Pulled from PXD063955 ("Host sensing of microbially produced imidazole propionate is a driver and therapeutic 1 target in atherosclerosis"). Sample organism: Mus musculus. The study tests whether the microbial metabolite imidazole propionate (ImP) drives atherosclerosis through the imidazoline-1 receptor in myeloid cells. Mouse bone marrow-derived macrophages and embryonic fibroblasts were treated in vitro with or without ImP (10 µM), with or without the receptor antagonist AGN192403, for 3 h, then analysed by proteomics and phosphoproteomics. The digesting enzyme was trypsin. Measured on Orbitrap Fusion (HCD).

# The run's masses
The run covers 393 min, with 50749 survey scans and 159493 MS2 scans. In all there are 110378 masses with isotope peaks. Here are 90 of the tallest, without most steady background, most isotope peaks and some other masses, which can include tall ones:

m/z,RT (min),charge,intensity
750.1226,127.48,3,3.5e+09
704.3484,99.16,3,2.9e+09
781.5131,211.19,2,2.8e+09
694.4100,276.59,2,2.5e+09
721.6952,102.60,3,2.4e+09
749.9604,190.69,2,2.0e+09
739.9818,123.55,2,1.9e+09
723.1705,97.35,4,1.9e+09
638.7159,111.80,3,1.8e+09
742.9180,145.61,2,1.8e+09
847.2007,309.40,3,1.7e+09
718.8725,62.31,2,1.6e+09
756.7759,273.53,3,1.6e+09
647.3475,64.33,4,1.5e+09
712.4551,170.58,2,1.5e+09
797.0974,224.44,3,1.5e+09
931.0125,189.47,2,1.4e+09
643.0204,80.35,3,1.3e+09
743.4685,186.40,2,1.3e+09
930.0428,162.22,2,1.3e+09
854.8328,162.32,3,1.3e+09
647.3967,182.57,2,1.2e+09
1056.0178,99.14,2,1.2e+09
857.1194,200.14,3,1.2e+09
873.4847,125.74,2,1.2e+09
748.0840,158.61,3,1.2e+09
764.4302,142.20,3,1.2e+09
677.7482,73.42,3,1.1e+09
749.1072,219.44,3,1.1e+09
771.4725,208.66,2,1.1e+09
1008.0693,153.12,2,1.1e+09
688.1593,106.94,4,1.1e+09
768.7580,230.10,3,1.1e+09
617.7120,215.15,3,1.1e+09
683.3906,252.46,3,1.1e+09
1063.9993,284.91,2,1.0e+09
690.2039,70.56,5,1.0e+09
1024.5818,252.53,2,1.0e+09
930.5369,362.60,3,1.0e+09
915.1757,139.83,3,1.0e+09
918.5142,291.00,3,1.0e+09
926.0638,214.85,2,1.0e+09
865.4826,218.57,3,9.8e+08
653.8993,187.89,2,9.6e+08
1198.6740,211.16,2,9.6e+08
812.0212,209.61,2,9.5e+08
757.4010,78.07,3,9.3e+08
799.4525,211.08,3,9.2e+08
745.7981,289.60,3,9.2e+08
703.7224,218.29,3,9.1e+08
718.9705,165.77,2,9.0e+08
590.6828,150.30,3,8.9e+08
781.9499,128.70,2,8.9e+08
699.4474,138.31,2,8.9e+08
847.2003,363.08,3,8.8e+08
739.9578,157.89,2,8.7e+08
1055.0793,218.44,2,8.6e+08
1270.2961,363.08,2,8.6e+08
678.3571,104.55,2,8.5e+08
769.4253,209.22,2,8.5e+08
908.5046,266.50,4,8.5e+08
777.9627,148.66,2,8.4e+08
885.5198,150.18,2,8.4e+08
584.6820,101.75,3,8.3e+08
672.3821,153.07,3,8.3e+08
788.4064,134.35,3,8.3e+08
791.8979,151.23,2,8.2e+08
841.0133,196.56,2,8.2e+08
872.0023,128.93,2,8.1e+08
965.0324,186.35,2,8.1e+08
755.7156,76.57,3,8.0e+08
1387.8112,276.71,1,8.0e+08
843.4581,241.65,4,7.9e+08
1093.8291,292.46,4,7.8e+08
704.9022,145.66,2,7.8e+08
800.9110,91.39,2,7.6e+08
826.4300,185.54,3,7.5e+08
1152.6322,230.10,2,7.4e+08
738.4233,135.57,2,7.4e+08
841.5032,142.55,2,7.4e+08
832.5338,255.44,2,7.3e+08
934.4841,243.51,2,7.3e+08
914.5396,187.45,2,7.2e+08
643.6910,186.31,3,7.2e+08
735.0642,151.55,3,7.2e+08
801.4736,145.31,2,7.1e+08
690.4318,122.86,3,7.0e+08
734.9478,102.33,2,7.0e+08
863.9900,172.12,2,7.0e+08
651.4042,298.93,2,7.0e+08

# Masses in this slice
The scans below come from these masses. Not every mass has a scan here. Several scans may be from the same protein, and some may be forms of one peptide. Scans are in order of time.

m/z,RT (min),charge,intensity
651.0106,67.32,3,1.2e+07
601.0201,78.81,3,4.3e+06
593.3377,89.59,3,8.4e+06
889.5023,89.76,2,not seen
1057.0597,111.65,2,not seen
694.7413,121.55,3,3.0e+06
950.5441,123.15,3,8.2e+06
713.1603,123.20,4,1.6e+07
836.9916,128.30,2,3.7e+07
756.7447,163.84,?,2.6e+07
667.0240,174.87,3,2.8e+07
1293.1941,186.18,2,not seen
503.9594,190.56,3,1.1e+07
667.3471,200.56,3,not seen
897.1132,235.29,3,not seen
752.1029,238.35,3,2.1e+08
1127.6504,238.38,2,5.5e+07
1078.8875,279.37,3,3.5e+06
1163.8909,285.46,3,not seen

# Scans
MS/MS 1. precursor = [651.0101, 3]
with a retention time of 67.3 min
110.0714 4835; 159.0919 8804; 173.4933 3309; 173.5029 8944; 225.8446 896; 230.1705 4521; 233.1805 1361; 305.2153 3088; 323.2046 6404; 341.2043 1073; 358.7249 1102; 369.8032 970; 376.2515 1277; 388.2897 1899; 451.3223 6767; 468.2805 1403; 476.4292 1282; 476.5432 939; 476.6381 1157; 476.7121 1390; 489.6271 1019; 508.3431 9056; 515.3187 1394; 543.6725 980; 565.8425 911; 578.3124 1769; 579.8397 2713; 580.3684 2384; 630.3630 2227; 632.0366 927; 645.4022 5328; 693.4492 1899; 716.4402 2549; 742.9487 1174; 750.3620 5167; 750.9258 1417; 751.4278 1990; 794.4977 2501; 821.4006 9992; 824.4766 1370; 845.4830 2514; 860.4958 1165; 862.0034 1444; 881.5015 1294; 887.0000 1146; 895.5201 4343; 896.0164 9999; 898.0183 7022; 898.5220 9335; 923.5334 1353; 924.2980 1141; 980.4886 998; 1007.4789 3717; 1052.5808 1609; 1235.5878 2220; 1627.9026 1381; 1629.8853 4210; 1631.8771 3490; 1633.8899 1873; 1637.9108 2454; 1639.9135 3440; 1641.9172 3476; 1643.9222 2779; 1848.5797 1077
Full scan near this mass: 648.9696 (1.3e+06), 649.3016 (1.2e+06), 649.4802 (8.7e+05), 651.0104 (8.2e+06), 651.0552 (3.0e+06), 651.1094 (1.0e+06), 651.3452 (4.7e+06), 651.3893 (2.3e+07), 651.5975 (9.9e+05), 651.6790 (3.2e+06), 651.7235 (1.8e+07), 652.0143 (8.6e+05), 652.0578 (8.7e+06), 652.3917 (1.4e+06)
Candidate sequences:
* [+304.2071]-ASN[+0.9840]GDAWVEAHGK[+304.2071], almost certain
Protein: Stress-70 protein, mitochondrial (Hspa9, P38647)
Identified fragments: 110.0714 (imm(H)) | 159.0919 (imm(W)) | 305.2153 (tag ion) | 323.2046 (y3++) | 358.7249 (y4++) | 376.2515 (b1) | 451.3223 (y1) | 508.3431 (y2) | 578.3124 (b3) | 645.4022 (y3) | 716.4402 (y4) | 750.3620 (b5) | 821.4006 (b6) | 845.4830 (y5) | 1007.4789 (b7) | 1235.5878 (b9)

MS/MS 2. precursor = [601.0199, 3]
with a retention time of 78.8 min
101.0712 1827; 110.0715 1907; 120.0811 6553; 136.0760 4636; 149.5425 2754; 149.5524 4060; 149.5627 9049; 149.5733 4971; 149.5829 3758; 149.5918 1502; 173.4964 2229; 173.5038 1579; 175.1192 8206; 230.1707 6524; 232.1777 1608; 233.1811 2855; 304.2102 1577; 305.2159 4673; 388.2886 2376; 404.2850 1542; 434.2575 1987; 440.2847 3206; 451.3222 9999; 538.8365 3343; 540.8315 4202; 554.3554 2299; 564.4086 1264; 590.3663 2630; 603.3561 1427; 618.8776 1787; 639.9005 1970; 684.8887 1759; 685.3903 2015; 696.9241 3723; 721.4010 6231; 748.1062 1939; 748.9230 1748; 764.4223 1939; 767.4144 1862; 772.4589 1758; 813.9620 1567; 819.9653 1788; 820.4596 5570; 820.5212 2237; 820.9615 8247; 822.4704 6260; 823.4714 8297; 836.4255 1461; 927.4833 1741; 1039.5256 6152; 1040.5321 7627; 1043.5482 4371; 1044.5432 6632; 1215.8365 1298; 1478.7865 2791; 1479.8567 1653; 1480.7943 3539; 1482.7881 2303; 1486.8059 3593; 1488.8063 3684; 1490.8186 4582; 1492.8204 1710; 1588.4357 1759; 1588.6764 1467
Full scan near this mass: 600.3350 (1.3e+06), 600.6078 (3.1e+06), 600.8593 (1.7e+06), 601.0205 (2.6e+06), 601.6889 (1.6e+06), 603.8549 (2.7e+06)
Candidate sequences:
* [+304.2071]-VK[+304.2071]EDVVNYAR, almost certain
Protein: Unconventional myosin-VIIa (Myo7a, P97479)
Identified fragments: 136.0760 (imm(Y)) | 175.1192 (y1) | 305.2159 (tag ion) | 404.2850 (b1) | 540.8315 (b4++) | 590.3663 (b5++) | 639.9005 (b6++) | 696.9241 (b7++) | 721.4010 (y6) | 836.4255 (y7)

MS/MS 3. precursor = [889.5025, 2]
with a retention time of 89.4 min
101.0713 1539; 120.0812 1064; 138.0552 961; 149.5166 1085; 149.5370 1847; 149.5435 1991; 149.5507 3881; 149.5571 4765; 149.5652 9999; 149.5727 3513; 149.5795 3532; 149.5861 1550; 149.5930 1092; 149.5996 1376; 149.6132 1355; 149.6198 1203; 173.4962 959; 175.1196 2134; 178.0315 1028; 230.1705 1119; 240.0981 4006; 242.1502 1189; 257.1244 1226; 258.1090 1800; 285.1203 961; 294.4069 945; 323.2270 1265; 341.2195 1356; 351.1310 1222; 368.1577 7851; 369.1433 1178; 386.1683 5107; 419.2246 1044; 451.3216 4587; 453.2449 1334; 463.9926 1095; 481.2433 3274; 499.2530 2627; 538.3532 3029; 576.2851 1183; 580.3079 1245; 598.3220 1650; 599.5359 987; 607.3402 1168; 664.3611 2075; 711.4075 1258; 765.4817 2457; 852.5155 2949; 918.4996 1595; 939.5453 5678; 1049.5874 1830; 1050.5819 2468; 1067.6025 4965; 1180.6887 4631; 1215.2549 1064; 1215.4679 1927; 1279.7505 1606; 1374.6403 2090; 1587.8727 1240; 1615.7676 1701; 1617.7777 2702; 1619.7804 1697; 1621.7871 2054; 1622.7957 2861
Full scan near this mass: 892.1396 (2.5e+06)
Candidate sequences:
* EQQIVIQSSGGLSK[+304.2071], almost certain
Protein: Stress-70 protein, mitochondrial (Hspa9, P38647)
Identified fragments: 101.0713 (imm(Q)) | 240.0981 (b2-H2O) | 242.1502 (internal QI) | 257.1244 (internal QQ) | 258.1090 (b2) | 341.2195 (internal QIV) | 368.1577 (b3-H2O) | 369.1433 (b3-NH3) | 386.1683 (b3) | 451.3216 (y1) | 481.2433 (b4-H2O) | 499.2530 (b4) | 538.3532 (y2) | 580.3079 (b5-H2O) | 598.3220 (b5) | 711.4075 (b6) | 765.4817 (y5) | 852.5155 (y6) | 939.5453 (y7) | 1049.5874 (y8-H2O) | 1050.5819 (y8-NH3) | 1067.6025 (y8) | 1180.6887 (y9) | 1279.7505 (y10)

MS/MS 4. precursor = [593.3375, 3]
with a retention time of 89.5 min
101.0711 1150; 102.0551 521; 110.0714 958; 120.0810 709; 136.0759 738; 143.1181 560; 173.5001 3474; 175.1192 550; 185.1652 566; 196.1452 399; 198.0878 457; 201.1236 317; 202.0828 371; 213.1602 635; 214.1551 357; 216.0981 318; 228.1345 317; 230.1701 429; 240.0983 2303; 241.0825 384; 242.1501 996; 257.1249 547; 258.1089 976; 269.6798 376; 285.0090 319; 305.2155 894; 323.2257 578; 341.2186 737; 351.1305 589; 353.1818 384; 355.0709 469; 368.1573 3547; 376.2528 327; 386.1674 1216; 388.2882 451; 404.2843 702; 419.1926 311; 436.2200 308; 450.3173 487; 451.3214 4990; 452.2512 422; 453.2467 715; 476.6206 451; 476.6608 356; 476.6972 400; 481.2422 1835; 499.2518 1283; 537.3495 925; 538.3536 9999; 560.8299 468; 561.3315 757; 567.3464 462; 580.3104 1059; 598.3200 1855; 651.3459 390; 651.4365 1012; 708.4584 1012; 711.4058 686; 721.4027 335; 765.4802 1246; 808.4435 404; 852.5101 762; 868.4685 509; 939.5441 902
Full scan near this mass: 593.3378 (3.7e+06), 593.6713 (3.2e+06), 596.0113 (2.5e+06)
Same neutral mass as scan 3, at another charge and at about the same time. The peaks in common include that scan's b4, b5, b6, y1, y2, y5, y6 and y7.
Candidate sequences:
* EQQIVIQSSGGLSK[+304.2071], almost certain
Protein: Stress-70 protein, mitochondrial (Hspa9, P38647)
Identified fragments: 101.0711 (imm(Q)) | 102.0551 (a1) | 185.1652 (internal IV-CO) | 198.0878 (internal QS-H2O) | 201.1236 (internal LS) | 202.0828 (internal SGG) | 213.1602 (internal IV) | 214.1551 (internal QI-CO) | 216.0981 (internal QS) | 228.1345 (internal GGL) | 240.0983 (b2-H2O) | 241.0825 (b2-NH3) | 242.1501 (internal QI) | 257.1249 (internal QQ) | 258.1089 (b2) | 269.6798 (y2++) | 305.2155 (tag ion) | 341.2186 (internal QIV) | 368.1573 (b3-H2O) | 386.1674 (b3) | 451.3214 (y1) | 481.2422 (b4-H2O) | 499.2518 (b4) | 538.3536 (y2) | 580.3104 (b5-H2O) | 598.3200 (b5) | 651.4365 (y3) | 708.4584 (y4) | 711.4058 (b6) | 765.4802 (y5) | 852.5101 (y6) | 939.5441 (y7)

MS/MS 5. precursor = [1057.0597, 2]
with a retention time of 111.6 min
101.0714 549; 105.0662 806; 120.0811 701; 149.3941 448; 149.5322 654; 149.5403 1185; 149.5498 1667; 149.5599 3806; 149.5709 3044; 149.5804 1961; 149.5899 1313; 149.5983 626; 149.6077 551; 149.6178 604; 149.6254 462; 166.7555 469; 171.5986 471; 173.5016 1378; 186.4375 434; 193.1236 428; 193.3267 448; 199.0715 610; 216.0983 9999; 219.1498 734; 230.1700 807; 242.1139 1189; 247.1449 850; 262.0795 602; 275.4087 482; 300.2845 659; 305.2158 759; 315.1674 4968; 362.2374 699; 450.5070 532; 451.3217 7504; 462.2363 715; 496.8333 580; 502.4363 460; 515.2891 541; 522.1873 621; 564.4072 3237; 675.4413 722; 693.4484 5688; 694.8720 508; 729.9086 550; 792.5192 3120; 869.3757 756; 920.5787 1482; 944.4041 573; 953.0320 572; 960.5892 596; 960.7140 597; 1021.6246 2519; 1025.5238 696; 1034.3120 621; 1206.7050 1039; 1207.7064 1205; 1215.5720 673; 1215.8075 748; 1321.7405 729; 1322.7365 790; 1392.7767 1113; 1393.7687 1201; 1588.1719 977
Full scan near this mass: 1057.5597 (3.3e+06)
Candidate sequences:
* SQVFSTAADGQTQVEIK[+304.2071], almost certain
Protein: Stress-70 protein, mitochondrial (Hspa9, P38647)
Identified fragments: 101.0714 (imm(Q)) | 120.0811 (imm(F)) | 199.0715 (b2-NH3) | 216.0983 (b2) | 219.1498 (internal VF-CO) | 247.1449 (internal VF) | 305.2158 (tag ion) | 315.1674 (b3) | 451.3217 (y1) | 462.2363 (b4) | 564.4072 (y2) | 675.4413 (y3-H2O) | 693.4484 (y3) | 792.5192 (y4) | 920.5787 (y5) | 1021.6246 (y6) | 1206.7050 (y8) | 1207.7064 (y8 M+1) | 1321.7405 (y9) | 1322.7365 (y9 M+1) | 1392.7767 (y10) | 1393.7687 (y10 M+1)

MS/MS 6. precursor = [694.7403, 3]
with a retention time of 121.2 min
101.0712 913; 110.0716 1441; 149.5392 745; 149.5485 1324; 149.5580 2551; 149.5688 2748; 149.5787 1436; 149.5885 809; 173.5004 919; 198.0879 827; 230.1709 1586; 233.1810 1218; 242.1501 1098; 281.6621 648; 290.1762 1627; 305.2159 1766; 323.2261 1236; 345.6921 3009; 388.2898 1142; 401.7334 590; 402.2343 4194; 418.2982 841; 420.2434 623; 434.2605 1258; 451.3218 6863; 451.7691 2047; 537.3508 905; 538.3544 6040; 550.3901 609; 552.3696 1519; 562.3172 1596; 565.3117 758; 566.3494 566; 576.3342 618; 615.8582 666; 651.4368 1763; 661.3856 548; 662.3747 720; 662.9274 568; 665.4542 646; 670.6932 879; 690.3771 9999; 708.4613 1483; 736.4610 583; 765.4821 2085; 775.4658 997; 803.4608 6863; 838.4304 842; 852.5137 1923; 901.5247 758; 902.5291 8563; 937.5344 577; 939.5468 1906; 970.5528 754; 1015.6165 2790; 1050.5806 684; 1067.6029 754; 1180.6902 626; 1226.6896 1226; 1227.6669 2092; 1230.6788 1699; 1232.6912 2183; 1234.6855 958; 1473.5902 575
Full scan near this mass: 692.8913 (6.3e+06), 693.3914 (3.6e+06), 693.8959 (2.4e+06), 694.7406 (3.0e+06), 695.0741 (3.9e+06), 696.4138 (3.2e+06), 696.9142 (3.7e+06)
Relative to scan 4, this peptide measures about 304.21 Da heavier. Shared peaks include scan 4's y1, y2, y3, y4, y5, y6 and y7. Moved by the same mass: that scan's b2 to 562.3172, b3 to 690.3771, b4 to 803.4608, b5 to 902.5291, b6 to 1015.6165.
Candidate sequences:
* [+304.2071]-EQQIVIQSSGGLSK[+304.2071], almost certain
Protein: Stress-70 protein, mitochondrial (Hspa9, P38647)
Identified fragments: 101.0712 (imm(Q)) | 242.1501 (internal QI) | 305.2159 (tag ion) | 434.2605 (b1) | 451.3218 (y1) | 538.3544 (y2) | 562.3172 (b2) | 651.4368 (y3) | 690.3771 (b3) | 708.4613 (y4) | 765.4821 (y5) | 775.4658 (a4) | 803.4608 (b4) | 852.5137 (y6) | 902.5291 (b5) | 939.5468 (y7) | 1015.6165 (b6) | 1050.5806 (y8-NH3) | 1067.6029 (y8) | 1180.6902 (y9)

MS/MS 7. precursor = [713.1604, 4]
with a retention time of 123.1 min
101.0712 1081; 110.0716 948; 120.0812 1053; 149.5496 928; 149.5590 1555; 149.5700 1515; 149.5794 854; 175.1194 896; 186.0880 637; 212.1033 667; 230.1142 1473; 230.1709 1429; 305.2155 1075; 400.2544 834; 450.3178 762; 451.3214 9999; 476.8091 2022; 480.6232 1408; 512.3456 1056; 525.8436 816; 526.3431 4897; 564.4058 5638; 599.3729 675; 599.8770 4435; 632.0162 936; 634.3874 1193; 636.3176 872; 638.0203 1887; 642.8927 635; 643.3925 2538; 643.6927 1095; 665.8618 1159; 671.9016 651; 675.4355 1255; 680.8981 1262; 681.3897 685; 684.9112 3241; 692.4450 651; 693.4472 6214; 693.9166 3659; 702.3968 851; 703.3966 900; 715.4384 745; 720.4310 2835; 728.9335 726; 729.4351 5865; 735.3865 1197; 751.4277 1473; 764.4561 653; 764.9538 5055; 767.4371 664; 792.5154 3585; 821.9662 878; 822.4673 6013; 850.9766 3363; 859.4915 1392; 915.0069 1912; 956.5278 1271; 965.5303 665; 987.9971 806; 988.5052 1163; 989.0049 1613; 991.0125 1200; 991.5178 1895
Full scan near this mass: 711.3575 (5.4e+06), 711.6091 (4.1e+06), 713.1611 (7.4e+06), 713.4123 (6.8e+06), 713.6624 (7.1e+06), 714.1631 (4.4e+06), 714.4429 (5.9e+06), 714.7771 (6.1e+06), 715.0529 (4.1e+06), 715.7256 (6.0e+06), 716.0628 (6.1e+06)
Against scan 5, the neutral mass is about 736.51 Da heavier. Shared peaks include scan 5's y1, y2, y3 and y4.
Candidate sequences:
* [+304.2071]-K[+304.2071]SQVFSTAADGQTQVEIK[+304.2071], almost certain
Protein: Stress-70 protein, mitochondrial (Hspa9, P38647)
Identified fragments: 101.0712 (imm(Q)) | 120.0812 (imm(F)) | 186.0880 (internal GQ) | 212.1033 (internal QT-H2O) | 230.1142 (internal QT) | 305.2155 (tag ion) | 451.3214 (y1) | 476.8091 (b3++) | 526.3431 (b4++) | 564.4058 (y2) | 599.8770 (b5++) | 634.3874 (b6-H2O++) | 643.3925 (b6++) | 675.4355 (y3-H2O) | 684.9112 (b7-H2O++) | 693.4472 (y3) | 693.9166 (b7++) | 720.4310 (b8-H2O++) | 729.4351 (b8++) | 764.9538 (b9++) | 792.5154 (y4) | 822.4673 (b10++) | 850.9766 (b11++) | 915.0069 (b12++) | 956.5278 (b13-H2O++) | 965.5303 (b13++)

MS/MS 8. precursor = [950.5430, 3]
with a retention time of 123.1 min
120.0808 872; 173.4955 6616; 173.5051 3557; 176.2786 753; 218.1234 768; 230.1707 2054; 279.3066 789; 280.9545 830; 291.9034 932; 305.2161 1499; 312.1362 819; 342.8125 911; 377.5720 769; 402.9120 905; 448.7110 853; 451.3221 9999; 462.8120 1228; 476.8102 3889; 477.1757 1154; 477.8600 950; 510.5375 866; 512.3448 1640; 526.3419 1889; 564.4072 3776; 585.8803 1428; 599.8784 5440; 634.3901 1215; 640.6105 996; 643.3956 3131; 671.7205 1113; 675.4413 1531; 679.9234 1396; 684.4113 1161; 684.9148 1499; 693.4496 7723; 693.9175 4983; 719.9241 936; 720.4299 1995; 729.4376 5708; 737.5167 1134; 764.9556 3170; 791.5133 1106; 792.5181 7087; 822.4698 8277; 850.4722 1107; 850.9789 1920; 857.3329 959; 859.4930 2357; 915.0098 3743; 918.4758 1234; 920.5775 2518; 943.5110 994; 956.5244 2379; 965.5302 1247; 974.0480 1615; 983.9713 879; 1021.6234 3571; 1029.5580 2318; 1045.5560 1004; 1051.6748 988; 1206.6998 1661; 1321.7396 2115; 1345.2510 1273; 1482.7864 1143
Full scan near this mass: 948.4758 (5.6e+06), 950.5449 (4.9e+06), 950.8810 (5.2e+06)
The same neutral mass as scan 7, in a different charge state and at about the same time. Recurring here: scan 7's b10++, b11++, b12++, b13++, y1, y2, y3 and y4.
Candidate sequences:
* [+304.2071]-K[+304.2071]SQVFSTAADGQTQVEIK[+304.2071], almost certain
Protein: Stress-70 protein, mitochondrial (Hspa9, P38647)
Identified fragments: 120.0808 (imm(F)) | 305.2161 (tag ion) | 451.3221 (y1) | 476.8102 (b3++) | 526.3419 (b4++) | 564.4072 (y2) | 599.8784 (b5++) | 634.3901 (b6-H2O++) | 643.3956 (b6++) | 675.4413 (y3-H2O) | 684.9148 (b7-H2O++) | 693.4496 (y3) | 693.9175 (b7++) | 720.4299 (b8-H2O++) | 729.4376 (b8++) | 737.5167 (b1) | 764.9556 (b9++) | 792.5181 (y4) | 822.4698 (b10++) | 850.9789 (b11++) | 915.0098 (b12++) | 920.5775 (y5) | 956.5244 (b13-H2O++) | 965.5302 (b13++) | 1021.6234 (y6) | 1029.5580 (b14++) | 1051.6748 (b4) | 1206.6998 (y8) | 1321.7396 (y9)

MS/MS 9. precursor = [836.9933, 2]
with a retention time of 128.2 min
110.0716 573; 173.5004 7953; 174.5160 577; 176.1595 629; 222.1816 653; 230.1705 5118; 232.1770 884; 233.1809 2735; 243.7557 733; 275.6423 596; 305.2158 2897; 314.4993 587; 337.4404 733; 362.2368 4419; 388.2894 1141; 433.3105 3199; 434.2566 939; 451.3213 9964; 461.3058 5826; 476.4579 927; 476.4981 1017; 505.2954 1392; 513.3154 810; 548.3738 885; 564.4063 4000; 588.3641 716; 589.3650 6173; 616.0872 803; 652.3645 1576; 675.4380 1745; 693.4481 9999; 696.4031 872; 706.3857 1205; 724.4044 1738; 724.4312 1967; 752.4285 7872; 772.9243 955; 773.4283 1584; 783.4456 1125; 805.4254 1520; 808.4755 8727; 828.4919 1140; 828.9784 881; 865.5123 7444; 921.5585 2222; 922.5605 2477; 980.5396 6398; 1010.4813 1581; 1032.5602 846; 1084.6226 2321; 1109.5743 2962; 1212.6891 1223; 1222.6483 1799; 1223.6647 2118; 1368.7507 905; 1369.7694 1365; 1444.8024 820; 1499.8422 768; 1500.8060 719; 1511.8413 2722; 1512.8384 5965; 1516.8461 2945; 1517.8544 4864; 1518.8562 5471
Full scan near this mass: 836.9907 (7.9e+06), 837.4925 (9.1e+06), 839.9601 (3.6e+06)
Candidate sequences: unknown

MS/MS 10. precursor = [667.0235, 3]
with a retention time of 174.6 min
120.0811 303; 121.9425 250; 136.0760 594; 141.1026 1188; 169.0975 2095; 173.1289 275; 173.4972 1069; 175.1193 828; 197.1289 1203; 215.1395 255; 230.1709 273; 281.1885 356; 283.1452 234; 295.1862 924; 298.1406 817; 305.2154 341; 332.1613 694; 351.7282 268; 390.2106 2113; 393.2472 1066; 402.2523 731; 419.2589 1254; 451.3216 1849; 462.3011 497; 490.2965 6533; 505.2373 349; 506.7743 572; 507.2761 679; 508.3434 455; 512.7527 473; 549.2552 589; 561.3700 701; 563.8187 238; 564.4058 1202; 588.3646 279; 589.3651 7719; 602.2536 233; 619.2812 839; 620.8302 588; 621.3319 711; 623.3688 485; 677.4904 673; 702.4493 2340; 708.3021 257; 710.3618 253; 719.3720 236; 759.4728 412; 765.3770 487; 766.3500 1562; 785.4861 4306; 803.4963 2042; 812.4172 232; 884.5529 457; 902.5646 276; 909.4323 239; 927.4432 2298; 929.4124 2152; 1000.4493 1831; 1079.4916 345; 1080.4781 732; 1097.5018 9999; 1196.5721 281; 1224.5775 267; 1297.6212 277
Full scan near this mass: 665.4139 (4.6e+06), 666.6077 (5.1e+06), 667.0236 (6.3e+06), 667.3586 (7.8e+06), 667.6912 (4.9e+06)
Candidate sequences:
* [+304.2071]-NAVITVPAYFNDSQR, almost certain
Protein: Stress-70 protein, mitochondrial (Hspa9, P38647) (or a close relative)
Identified fragments: 120.0811 (imm(F)) | 136.0760 (imm(Y)) | 141.1026 (internal PA-CO) | 169.0975 (internal PA) | 175.1193 (y1) | 197.1289 (internal VP) | 215.1395 (internal IT) | 305.2154 (tag ion) | 332.1613 (internal PAY) | 390.2106 (y3) | 419.2589 (b1) | 462.3011 (a2) | 490.2965 (b2) | 505.2373 (y4) | 549.2552 (y9++) | 561.3700 (a3) | 589.3651 (b3) | 602.2536 (y5-NH3) | 619.2812 (y5) | 702.4493 (b4) | 708.3021 (internal PAYFND) | 766.3500 (y6) | 785.4861 (b5-H2O) | 803.4963 (b5) | 884.5529 (b6-H2O) | 902.5646 (b6) | 929.4124 (y7) | 1000.4493 (y8) | 1079.4916 (y9-H2O) | 1080.4781 (y9-NH3) | 1097.5018 (y9) | 1196.5721 (y10) | 1297.6212 (y11)

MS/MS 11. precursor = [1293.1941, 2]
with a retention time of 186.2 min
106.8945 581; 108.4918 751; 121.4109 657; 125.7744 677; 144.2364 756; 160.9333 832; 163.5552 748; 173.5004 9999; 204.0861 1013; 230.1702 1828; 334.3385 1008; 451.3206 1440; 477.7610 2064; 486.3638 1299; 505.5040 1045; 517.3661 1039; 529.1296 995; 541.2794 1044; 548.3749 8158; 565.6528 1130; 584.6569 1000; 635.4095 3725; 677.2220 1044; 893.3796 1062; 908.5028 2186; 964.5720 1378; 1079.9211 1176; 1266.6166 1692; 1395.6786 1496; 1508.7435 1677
Candidate sequences: not identified

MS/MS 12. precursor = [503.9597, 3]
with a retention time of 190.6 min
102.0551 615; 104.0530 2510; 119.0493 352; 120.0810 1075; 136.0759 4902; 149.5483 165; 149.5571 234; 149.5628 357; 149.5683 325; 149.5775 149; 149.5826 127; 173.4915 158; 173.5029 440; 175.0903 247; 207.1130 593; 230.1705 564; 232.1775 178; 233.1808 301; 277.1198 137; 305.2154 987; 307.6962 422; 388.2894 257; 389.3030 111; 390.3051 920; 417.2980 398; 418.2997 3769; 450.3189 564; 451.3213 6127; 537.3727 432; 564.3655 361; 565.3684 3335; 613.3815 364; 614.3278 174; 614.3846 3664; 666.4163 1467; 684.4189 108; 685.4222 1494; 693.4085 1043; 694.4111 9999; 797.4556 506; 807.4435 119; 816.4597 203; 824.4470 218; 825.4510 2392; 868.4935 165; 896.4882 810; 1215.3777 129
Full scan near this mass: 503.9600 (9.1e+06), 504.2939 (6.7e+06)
Candidate sequences:
* [+304.2071]-LFEMAYK[+304.2071], almost certain
Protein: Stress-70 protein, mitochondrial (Hspa9, P38647)
Identified fragments: 102.0551 (imm(E)) | 104.0530 (imm(M)) | 120.0810 (imm(F)) | 136.0759 (imm(Y)) | 277.1198 (internal FE) | 305.2154 (tag ion) | 307.6962 (y2++) | 390.3051 (a1) | 418.2997 (b1) | 451.3213 (y1) | 537.3727 (a2) | 565.3684 (b2) | 614.3846 (y2) | 666.4163 (a3) | 685.4222 (y3) | 694.4111 (b3) | 797.4556 (a4) | 807.4435 (b4-H2O) | 816.4597 (y4) | 825.4510 (b4) | 868.4935 (a5) | 896.4882 (b5)

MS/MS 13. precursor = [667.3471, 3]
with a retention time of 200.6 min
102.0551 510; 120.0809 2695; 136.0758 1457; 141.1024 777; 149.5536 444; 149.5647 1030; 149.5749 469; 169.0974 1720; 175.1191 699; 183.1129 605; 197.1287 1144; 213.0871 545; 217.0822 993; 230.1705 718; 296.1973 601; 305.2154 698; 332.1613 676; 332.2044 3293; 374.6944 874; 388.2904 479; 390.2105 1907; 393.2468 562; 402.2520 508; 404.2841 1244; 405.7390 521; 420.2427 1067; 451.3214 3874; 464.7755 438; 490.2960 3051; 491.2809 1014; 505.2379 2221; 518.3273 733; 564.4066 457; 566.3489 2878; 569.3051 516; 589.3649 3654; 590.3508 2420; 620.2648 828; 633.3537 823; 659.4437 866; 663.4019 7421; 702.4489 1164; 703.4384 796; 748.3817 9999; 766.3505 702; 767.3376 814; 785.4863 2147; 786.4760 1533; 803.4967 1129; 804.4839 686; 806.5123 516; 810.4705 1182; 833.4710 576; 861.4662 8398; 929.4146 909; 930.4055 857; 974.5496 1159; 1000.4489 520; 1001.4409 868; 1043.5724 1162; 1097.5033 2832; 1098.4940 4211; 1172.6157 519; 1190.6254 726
Compared with scan 10, the neutral mass is about 0.97 Da heavier. Recurring here: that scan's b2, b3, b4, b5, y1, y3 and y4. Shifted by that mass: scan 10's y5 to 620.2648, y6 to 767.3376, y8 to 1001.4409, y9 to 1098.4940.
Candidate sequences:
* [+304.2071]-NAVITVPAYFN[+0.9840]DSQR, highly likely
Protein: Stress-70 protein, mitochondrial (Hspa9, P38647) (or a close relative)
Identified fragments: 120.0809 (imm(F)) | 136.0758 (imm(Y)) | 175.1191 (y1) | 305.2154 (tag ion) | 332.1613 (internal PAY) | 390.2105 (y3) | 490.2960 (b2) | 505.2379 (y4) | 589.3649 (b3) | 620.2648 (y5) | 702.4489 (b4) | 767.3376 (y6) | 785.4863 (b5-H2O) | 786.4760 (b5-NH3) | 803.4967 (b5) | 930.4055 (y7) | 1001.4409 (y8) | 1098.4940 (y9)

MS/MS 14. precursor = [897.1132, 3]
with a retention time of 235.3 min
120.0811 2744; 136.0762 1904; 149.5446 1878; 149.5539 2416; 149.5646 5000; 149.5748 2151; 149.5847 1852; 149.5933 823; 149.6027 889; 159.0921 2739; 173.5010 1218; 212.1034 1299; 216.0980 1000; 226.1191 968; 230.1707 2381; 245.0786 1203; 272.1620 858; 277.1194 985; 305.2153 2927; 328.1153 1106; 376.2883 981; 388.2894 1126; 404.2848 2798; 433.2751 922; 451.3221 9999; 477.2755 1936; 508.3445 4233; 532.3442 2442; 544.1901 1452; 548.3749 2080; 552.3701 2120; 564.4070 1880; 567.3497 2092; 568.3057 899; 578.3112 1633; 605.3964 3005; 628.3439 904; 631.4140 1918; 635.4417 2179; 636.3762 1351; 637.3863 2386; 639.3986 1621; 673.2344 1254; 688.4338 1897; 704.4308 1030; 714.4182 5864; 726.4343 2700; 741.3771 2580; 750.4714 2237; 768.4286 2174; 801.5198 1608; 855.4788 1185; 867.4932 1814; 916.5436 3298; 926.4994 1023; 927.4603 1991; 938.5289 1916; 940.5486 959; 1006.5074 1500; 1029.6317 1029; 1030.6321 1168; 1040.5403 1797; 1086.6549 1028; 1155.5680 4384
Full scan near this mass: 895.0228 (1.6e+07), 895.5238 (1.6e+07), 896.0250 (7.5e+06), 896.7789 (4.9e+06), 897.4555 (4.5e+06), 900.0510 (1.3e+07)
Candidate sequences:
* [+304.2071]-VYFPDDTDEAFEVESSTK[+304.2071] as its M+2 isotope, almost certain
Protein: Unconventional myosin-VIIa (Myo7a, P97479)
Identified fragments: 120.0811 (imm(F)) | 136.0762 (imm(Y)) | 305.2153 (tag ion) | 328.1153 (internal PDD) | 376.2883 (a1) | 404.2848 (b1) | 451.3221 (y1) | 544.1901 (internal PDDTD) | 552.3701 (y2) | 567.3497 (b2) | 639.3986 (y3) | 673.2344 (internal PDDTDE) | 714.4182 (b3) | 726.4343 (y4) | 855.4788 (y5) | 926.4994 (b5)

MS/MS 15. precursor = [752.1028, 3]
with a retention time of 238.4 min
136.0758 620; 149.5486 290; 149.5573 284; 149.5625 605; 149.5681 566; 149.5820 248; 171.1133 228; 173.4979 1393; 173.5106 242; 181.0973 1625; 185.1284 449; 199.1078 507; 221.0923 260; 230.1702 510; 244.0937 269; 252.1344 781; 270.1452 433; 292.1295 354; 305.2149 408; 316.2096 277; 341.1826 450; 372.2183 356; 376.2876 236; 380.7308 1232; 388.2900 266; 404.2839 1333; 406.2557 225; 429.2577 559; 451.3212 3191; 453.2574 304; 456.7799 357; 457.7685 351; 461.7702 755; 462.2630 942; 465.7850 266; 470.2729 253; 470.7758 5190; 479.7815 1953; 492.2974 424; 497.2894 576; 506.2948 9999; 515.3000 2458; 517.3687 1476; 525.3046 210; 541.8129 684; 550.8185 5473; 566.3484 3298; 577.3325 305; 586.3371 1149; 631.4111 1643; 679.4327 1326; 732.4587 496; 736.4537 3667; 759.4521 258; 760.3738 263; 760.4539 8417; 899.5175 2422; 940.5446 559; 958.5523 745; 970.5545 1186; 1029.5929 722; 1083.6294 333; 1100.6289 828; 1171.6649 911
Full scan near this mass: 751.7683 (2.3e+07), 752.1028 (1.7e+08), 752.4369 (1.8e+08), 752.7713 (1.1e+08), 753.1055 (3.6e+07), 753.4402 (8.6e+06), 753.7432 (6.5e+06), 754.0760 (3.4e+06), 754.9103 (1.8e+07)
Candidate sequences:
* [+304.2071]-VINEPTAAALAYGLDK[+304.2071], almost certain
Protein: Stress-70 protein, mitochondrial (Hspa9, P38647)
Identified fragments: 136.0758 (imm(Y)) | 171.1133 (internal GL) | 181.0973 (internal PT-H2O) | 185.1284 (internal AL) | 199.1078 (internal PT) | 221.0923 (internal YG) | 244.0937 (internal NE) | 252.1344 (internal PTA-H2O) | 270.1452 (internal PTA) | 292.1295 (internal AYG) | 305.2149 (tag ion) | 341.1826 (internal PTAA) | 376.2876 (a1) | 404.2839 (b1) | 451.3212 (y1) | 517.3687 (b2) | 525.3046 (internal PTAAAL) | 566.3484 (y2) | 631.4111 (b3) | 679.4327 (y3) | 732.4587 (a4) | 736.4537 (y4) | 760.4539 (b4) | 899.5175 (y5) | 940.5446 (b6-H2O) | 958.5523 (b6) | 970.5545 (y6) | 1029.5929 (b7) | 1083.6294 (y7) | 1100.6289 (b8) | 1171.6649 (b9)

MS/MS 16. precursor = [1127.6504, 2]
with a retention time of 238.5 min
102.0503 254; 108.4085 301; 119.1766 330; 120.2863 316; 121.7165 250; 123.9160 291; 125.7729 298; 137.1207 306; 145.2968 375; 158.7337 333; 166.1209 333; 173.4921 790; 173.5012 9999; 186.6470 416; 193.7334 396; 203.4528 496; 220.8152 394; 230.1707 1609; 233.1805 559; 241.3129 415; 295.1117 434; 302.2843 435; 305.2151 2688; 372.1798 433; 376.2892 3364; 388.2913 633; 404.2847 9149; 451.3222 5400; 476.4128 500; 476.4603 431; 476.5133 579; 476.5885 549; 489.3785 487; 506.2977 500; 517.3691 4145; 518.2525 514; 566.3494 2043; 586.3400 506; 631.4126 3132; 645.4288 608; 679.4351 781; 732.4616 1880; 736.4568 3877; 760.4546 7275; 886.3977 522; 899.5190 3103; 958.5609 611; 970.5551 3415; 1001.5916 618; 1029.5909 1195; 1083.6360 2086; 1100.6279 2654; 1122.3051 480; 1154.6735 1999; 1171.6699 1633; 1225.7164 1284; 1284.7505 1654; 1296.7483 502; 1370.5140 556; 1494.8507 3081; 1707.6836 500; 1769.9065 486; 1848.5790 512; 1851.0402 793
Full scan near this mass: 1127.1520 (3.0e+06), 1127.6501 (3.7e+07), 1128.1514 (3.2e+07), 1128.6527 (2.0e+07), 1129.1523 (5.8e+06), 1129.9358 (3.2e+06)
Same neutral mass as scan 15, at another charge and at about the same time. The peaks in common include scan 15's b9, y1, y2, y3, y4, y5, y6 and y7.
Candidate sequences:
* [+304.2071]-VINEPTAAALAYGLDK[+304.2071], almost certain
Protein: Stress-70 protein, mitochondrial (Hspa9, P38647)
Identified fragments: 305.2151 (tag ion) | 376.2892 (a1) | 404.2847 (b1) | 451.3222 (y1) | 489.3785 (a2) | 517.3691 (b2) | 566.3494 (y2) | 631.4126 (b3) | 679.4351 (y3) | 732.4616 (a4) | 736.4568 (y4) | 760.4546 (b4) | 899.5190 (y5) | 958.5609 (b6) | 970.5551 (y6) | 1029.5909 (b7) | 1083.6360 (y7) | 1100.6279 (b8) | 1154.6735 (y8) | 1171.6699 (b9) | 1225.7164 (y9) | 1284.7505 (b10) | 1296.7483 (y10) | 1494.8507 (y12) | 1851.0402 (y15)

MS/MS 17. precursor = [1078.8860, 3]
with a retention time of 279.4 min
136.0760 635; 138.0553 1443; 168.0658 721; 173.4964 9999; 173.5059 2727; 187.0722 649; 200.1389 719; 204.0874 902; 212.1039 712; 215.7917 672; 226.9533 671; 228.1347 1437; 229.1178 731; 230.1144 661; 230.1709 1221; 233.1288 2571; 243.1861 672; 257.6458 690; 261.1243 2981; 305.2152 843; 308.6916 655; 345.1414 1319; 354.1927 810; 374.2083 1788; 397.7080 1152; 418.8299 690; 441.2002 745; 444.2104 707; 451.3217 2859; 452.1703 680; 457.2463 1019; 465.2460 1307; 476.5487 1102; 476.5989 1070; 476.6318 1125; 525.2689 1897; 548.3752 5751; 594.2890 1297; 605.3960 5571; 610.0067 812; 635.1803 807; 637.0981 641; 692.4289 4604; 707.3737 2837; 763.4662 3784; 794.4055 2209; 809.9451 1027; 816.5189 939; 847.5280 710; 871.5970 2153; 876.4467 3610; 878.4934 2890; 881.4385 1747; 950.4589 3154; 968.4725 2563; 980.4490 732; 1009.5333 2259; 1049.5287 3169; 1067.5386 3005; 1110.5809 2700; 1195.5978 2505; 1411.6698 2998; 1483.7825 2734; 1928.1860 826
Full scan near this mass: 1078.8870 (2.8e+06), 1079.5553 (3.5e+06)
Candidate sequences:
* [+304.2071]-C[+57.0215]ELSSSVQTDINLPYLTMDASGPK[+304.2071], almost certain
Protein: Stress-70 protein, mitochondrial (Hspa9, P38647)
Identified fragments: 136.0760 (imm(Y)) | 187.0722 (internal DA) | 200.1389 (internal VQ-CO) | 212.1039 (internal QT-H2O) | 228.1347 (internal VQ) | 229.1178 (internal DI) | 230.1144 (internal QT) | 233.1288 (internal PY-CO) | 261.1243 (internal PY) | 305.2152 (tag ion) | 345.1414 (internal QTD) | 374.2083 (internal LPY) | 444.2104 (internal VQTD) | 451.3217 (y1) | 465.2460 (b1) | 548.3752 (y2) | 594.2890 (b2) | 605.3960 (y3) | 692.4289 (y4) | 707.3737 (b3) | 763.4662 (y5) | 794.4055 (b4) | 878.4934 (y6) | 881.4385 (b5) | 950.4589 (b6-H2O) | 968.4725 (b6) | 1009.5333 (y7) | 1049.5287 (b7-H2O) | 1067.5386 (b7) | 1110.5809 (y8) | 1195.5978 (b8) | 1411.6698 (b10) | 1483.7825 (y11)

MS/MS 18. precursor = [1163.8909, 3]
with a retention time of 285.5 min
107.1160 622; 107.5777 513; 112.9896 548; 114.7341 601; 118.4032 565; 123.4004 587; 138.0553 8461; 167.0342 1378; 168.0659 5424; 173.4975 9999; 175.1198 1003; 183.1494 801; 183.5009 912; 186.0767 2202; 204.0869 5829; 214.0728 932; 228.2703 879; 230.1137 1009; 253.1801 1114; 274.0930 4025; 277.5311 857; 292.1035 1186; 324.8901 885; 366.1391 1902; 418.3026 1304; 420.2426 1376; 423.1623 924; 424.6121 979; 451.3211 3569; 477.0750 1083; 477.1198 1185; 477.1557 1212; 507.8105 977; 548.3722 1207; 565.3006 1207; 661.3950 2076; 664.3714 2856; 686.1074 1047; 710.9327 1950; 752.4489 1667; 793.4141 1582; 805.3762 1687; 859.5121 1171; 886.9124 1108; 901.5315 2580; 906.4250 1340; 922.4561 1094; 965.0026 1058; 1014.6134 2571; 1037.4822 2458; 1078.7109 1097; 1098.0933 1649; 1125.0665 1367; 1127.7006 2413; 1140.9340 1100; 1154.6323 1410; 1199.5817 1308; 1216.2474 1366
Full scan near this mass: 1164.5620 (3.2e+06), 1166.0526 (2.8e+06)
Candidate sequences:
* [+304.2071]-EMVEEDVDAALPLPDEDEEDLSEYK[+304.2071] as its M+1 isotope, highly likely
Protein: Unconventional myosin-VIIa (Myo7a, P97479)
Identified fragments: 451.3211 (y1) | 565.3006 (b2) | 664.3714 (b3) | 793.4141 (b4) | 886.9124 (y12++) | 922.4561 (b5) | 1037.4822 (b6)

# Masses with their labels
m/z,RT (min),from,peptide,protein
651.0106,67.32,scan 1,[+304.2071]-ASN[+0.9840]GDAWVEAHGK[+304.2071],Hspa9
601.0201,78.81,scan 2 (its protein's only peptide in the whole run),[+304.2071]-VK[+304.2071]EDVVNYAR,Myo7a (rests on one peptide)
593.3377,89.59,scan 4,EQQIVIQSSGGLSK[+304.2071],Hspa9
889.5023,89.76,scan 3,EQQIVIQSSGGLSK[+304.2071],Hspa9
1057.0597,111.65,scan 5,SQVFSTAADGQTQVEIK[+304.2071],Hspa9
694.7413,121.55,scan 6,[+304.2071]-EQQIVIQSSGGLSK[+304.2071],Hspa9
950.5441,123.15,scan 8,[+304.2071]-K[+304.2071]SQVFSTAADGQTQVEIK[+304.2071],Hspa9
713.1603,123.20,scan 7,[+304.2071]-K[+304.2071]SQVFSTAADGQTQVEIK[+304.2071],Hspa9
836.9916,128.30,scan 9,not assigned,-
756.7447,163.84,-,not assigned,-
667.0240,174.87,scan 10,[+304.2071]-NAVITVPAYFNDSQR,Hspa9 (or a close relative)
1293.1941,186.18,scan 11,not assigned,-
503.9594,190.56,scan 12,[+304.2071]-LFEMAYK[+304.2071],Hspa9
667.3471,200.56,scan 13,[+304.2071]-NAVITVPAYFN[+0.9840]DSQR,Hspa9 (or a close relative)
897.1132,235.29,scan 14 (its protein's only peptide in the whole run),[+304.2071]-VYFPDDTDEAFEVESSTK[+304.2071] as its M+2 isotope,Myo7a (rests on one peptide)
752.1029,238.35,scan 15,[+304.2071]-VINEPTAAALAYGLDK[+304.2071],Hspa9
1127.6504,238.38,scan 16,[+304.2071]-VINEPTAAALAYGLDK[+304.2071],Hspa9
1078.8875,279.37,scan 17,[+304.2071]-C[+57.0215]ELSSSVQTDINLPYLTMDASGPK[+304.2071],Hspa9
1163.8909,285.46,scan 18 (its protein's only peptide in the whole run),[+304.2071]-EMVEEDVDAALPLPDEDEEDLSEYK[+304.2071] as its M+1 isotope,Myo7a (rests on one peptide)

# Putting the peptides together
- Scans 1, 3, 4, 5, 6, 7, 8, 10, 12, 13, 15, 16 and 17: 8 peptides of Stress-70 protein, mitochondrial (Hspa9, P38647). These scans cover residues 147-159, 188-202, 219-234, 317-340, 468-485, 542-555 and 647-653 of its 679 residues. 1 of the peptides could also come from a close relative.
- Scans 2, 14 and 18: 3 peptides of Unconventional myosin-VIIa (Myo7a, P97479). These scans cover residues 976-1000, 1454-1463 and 1906-1923 of its 2215 residues.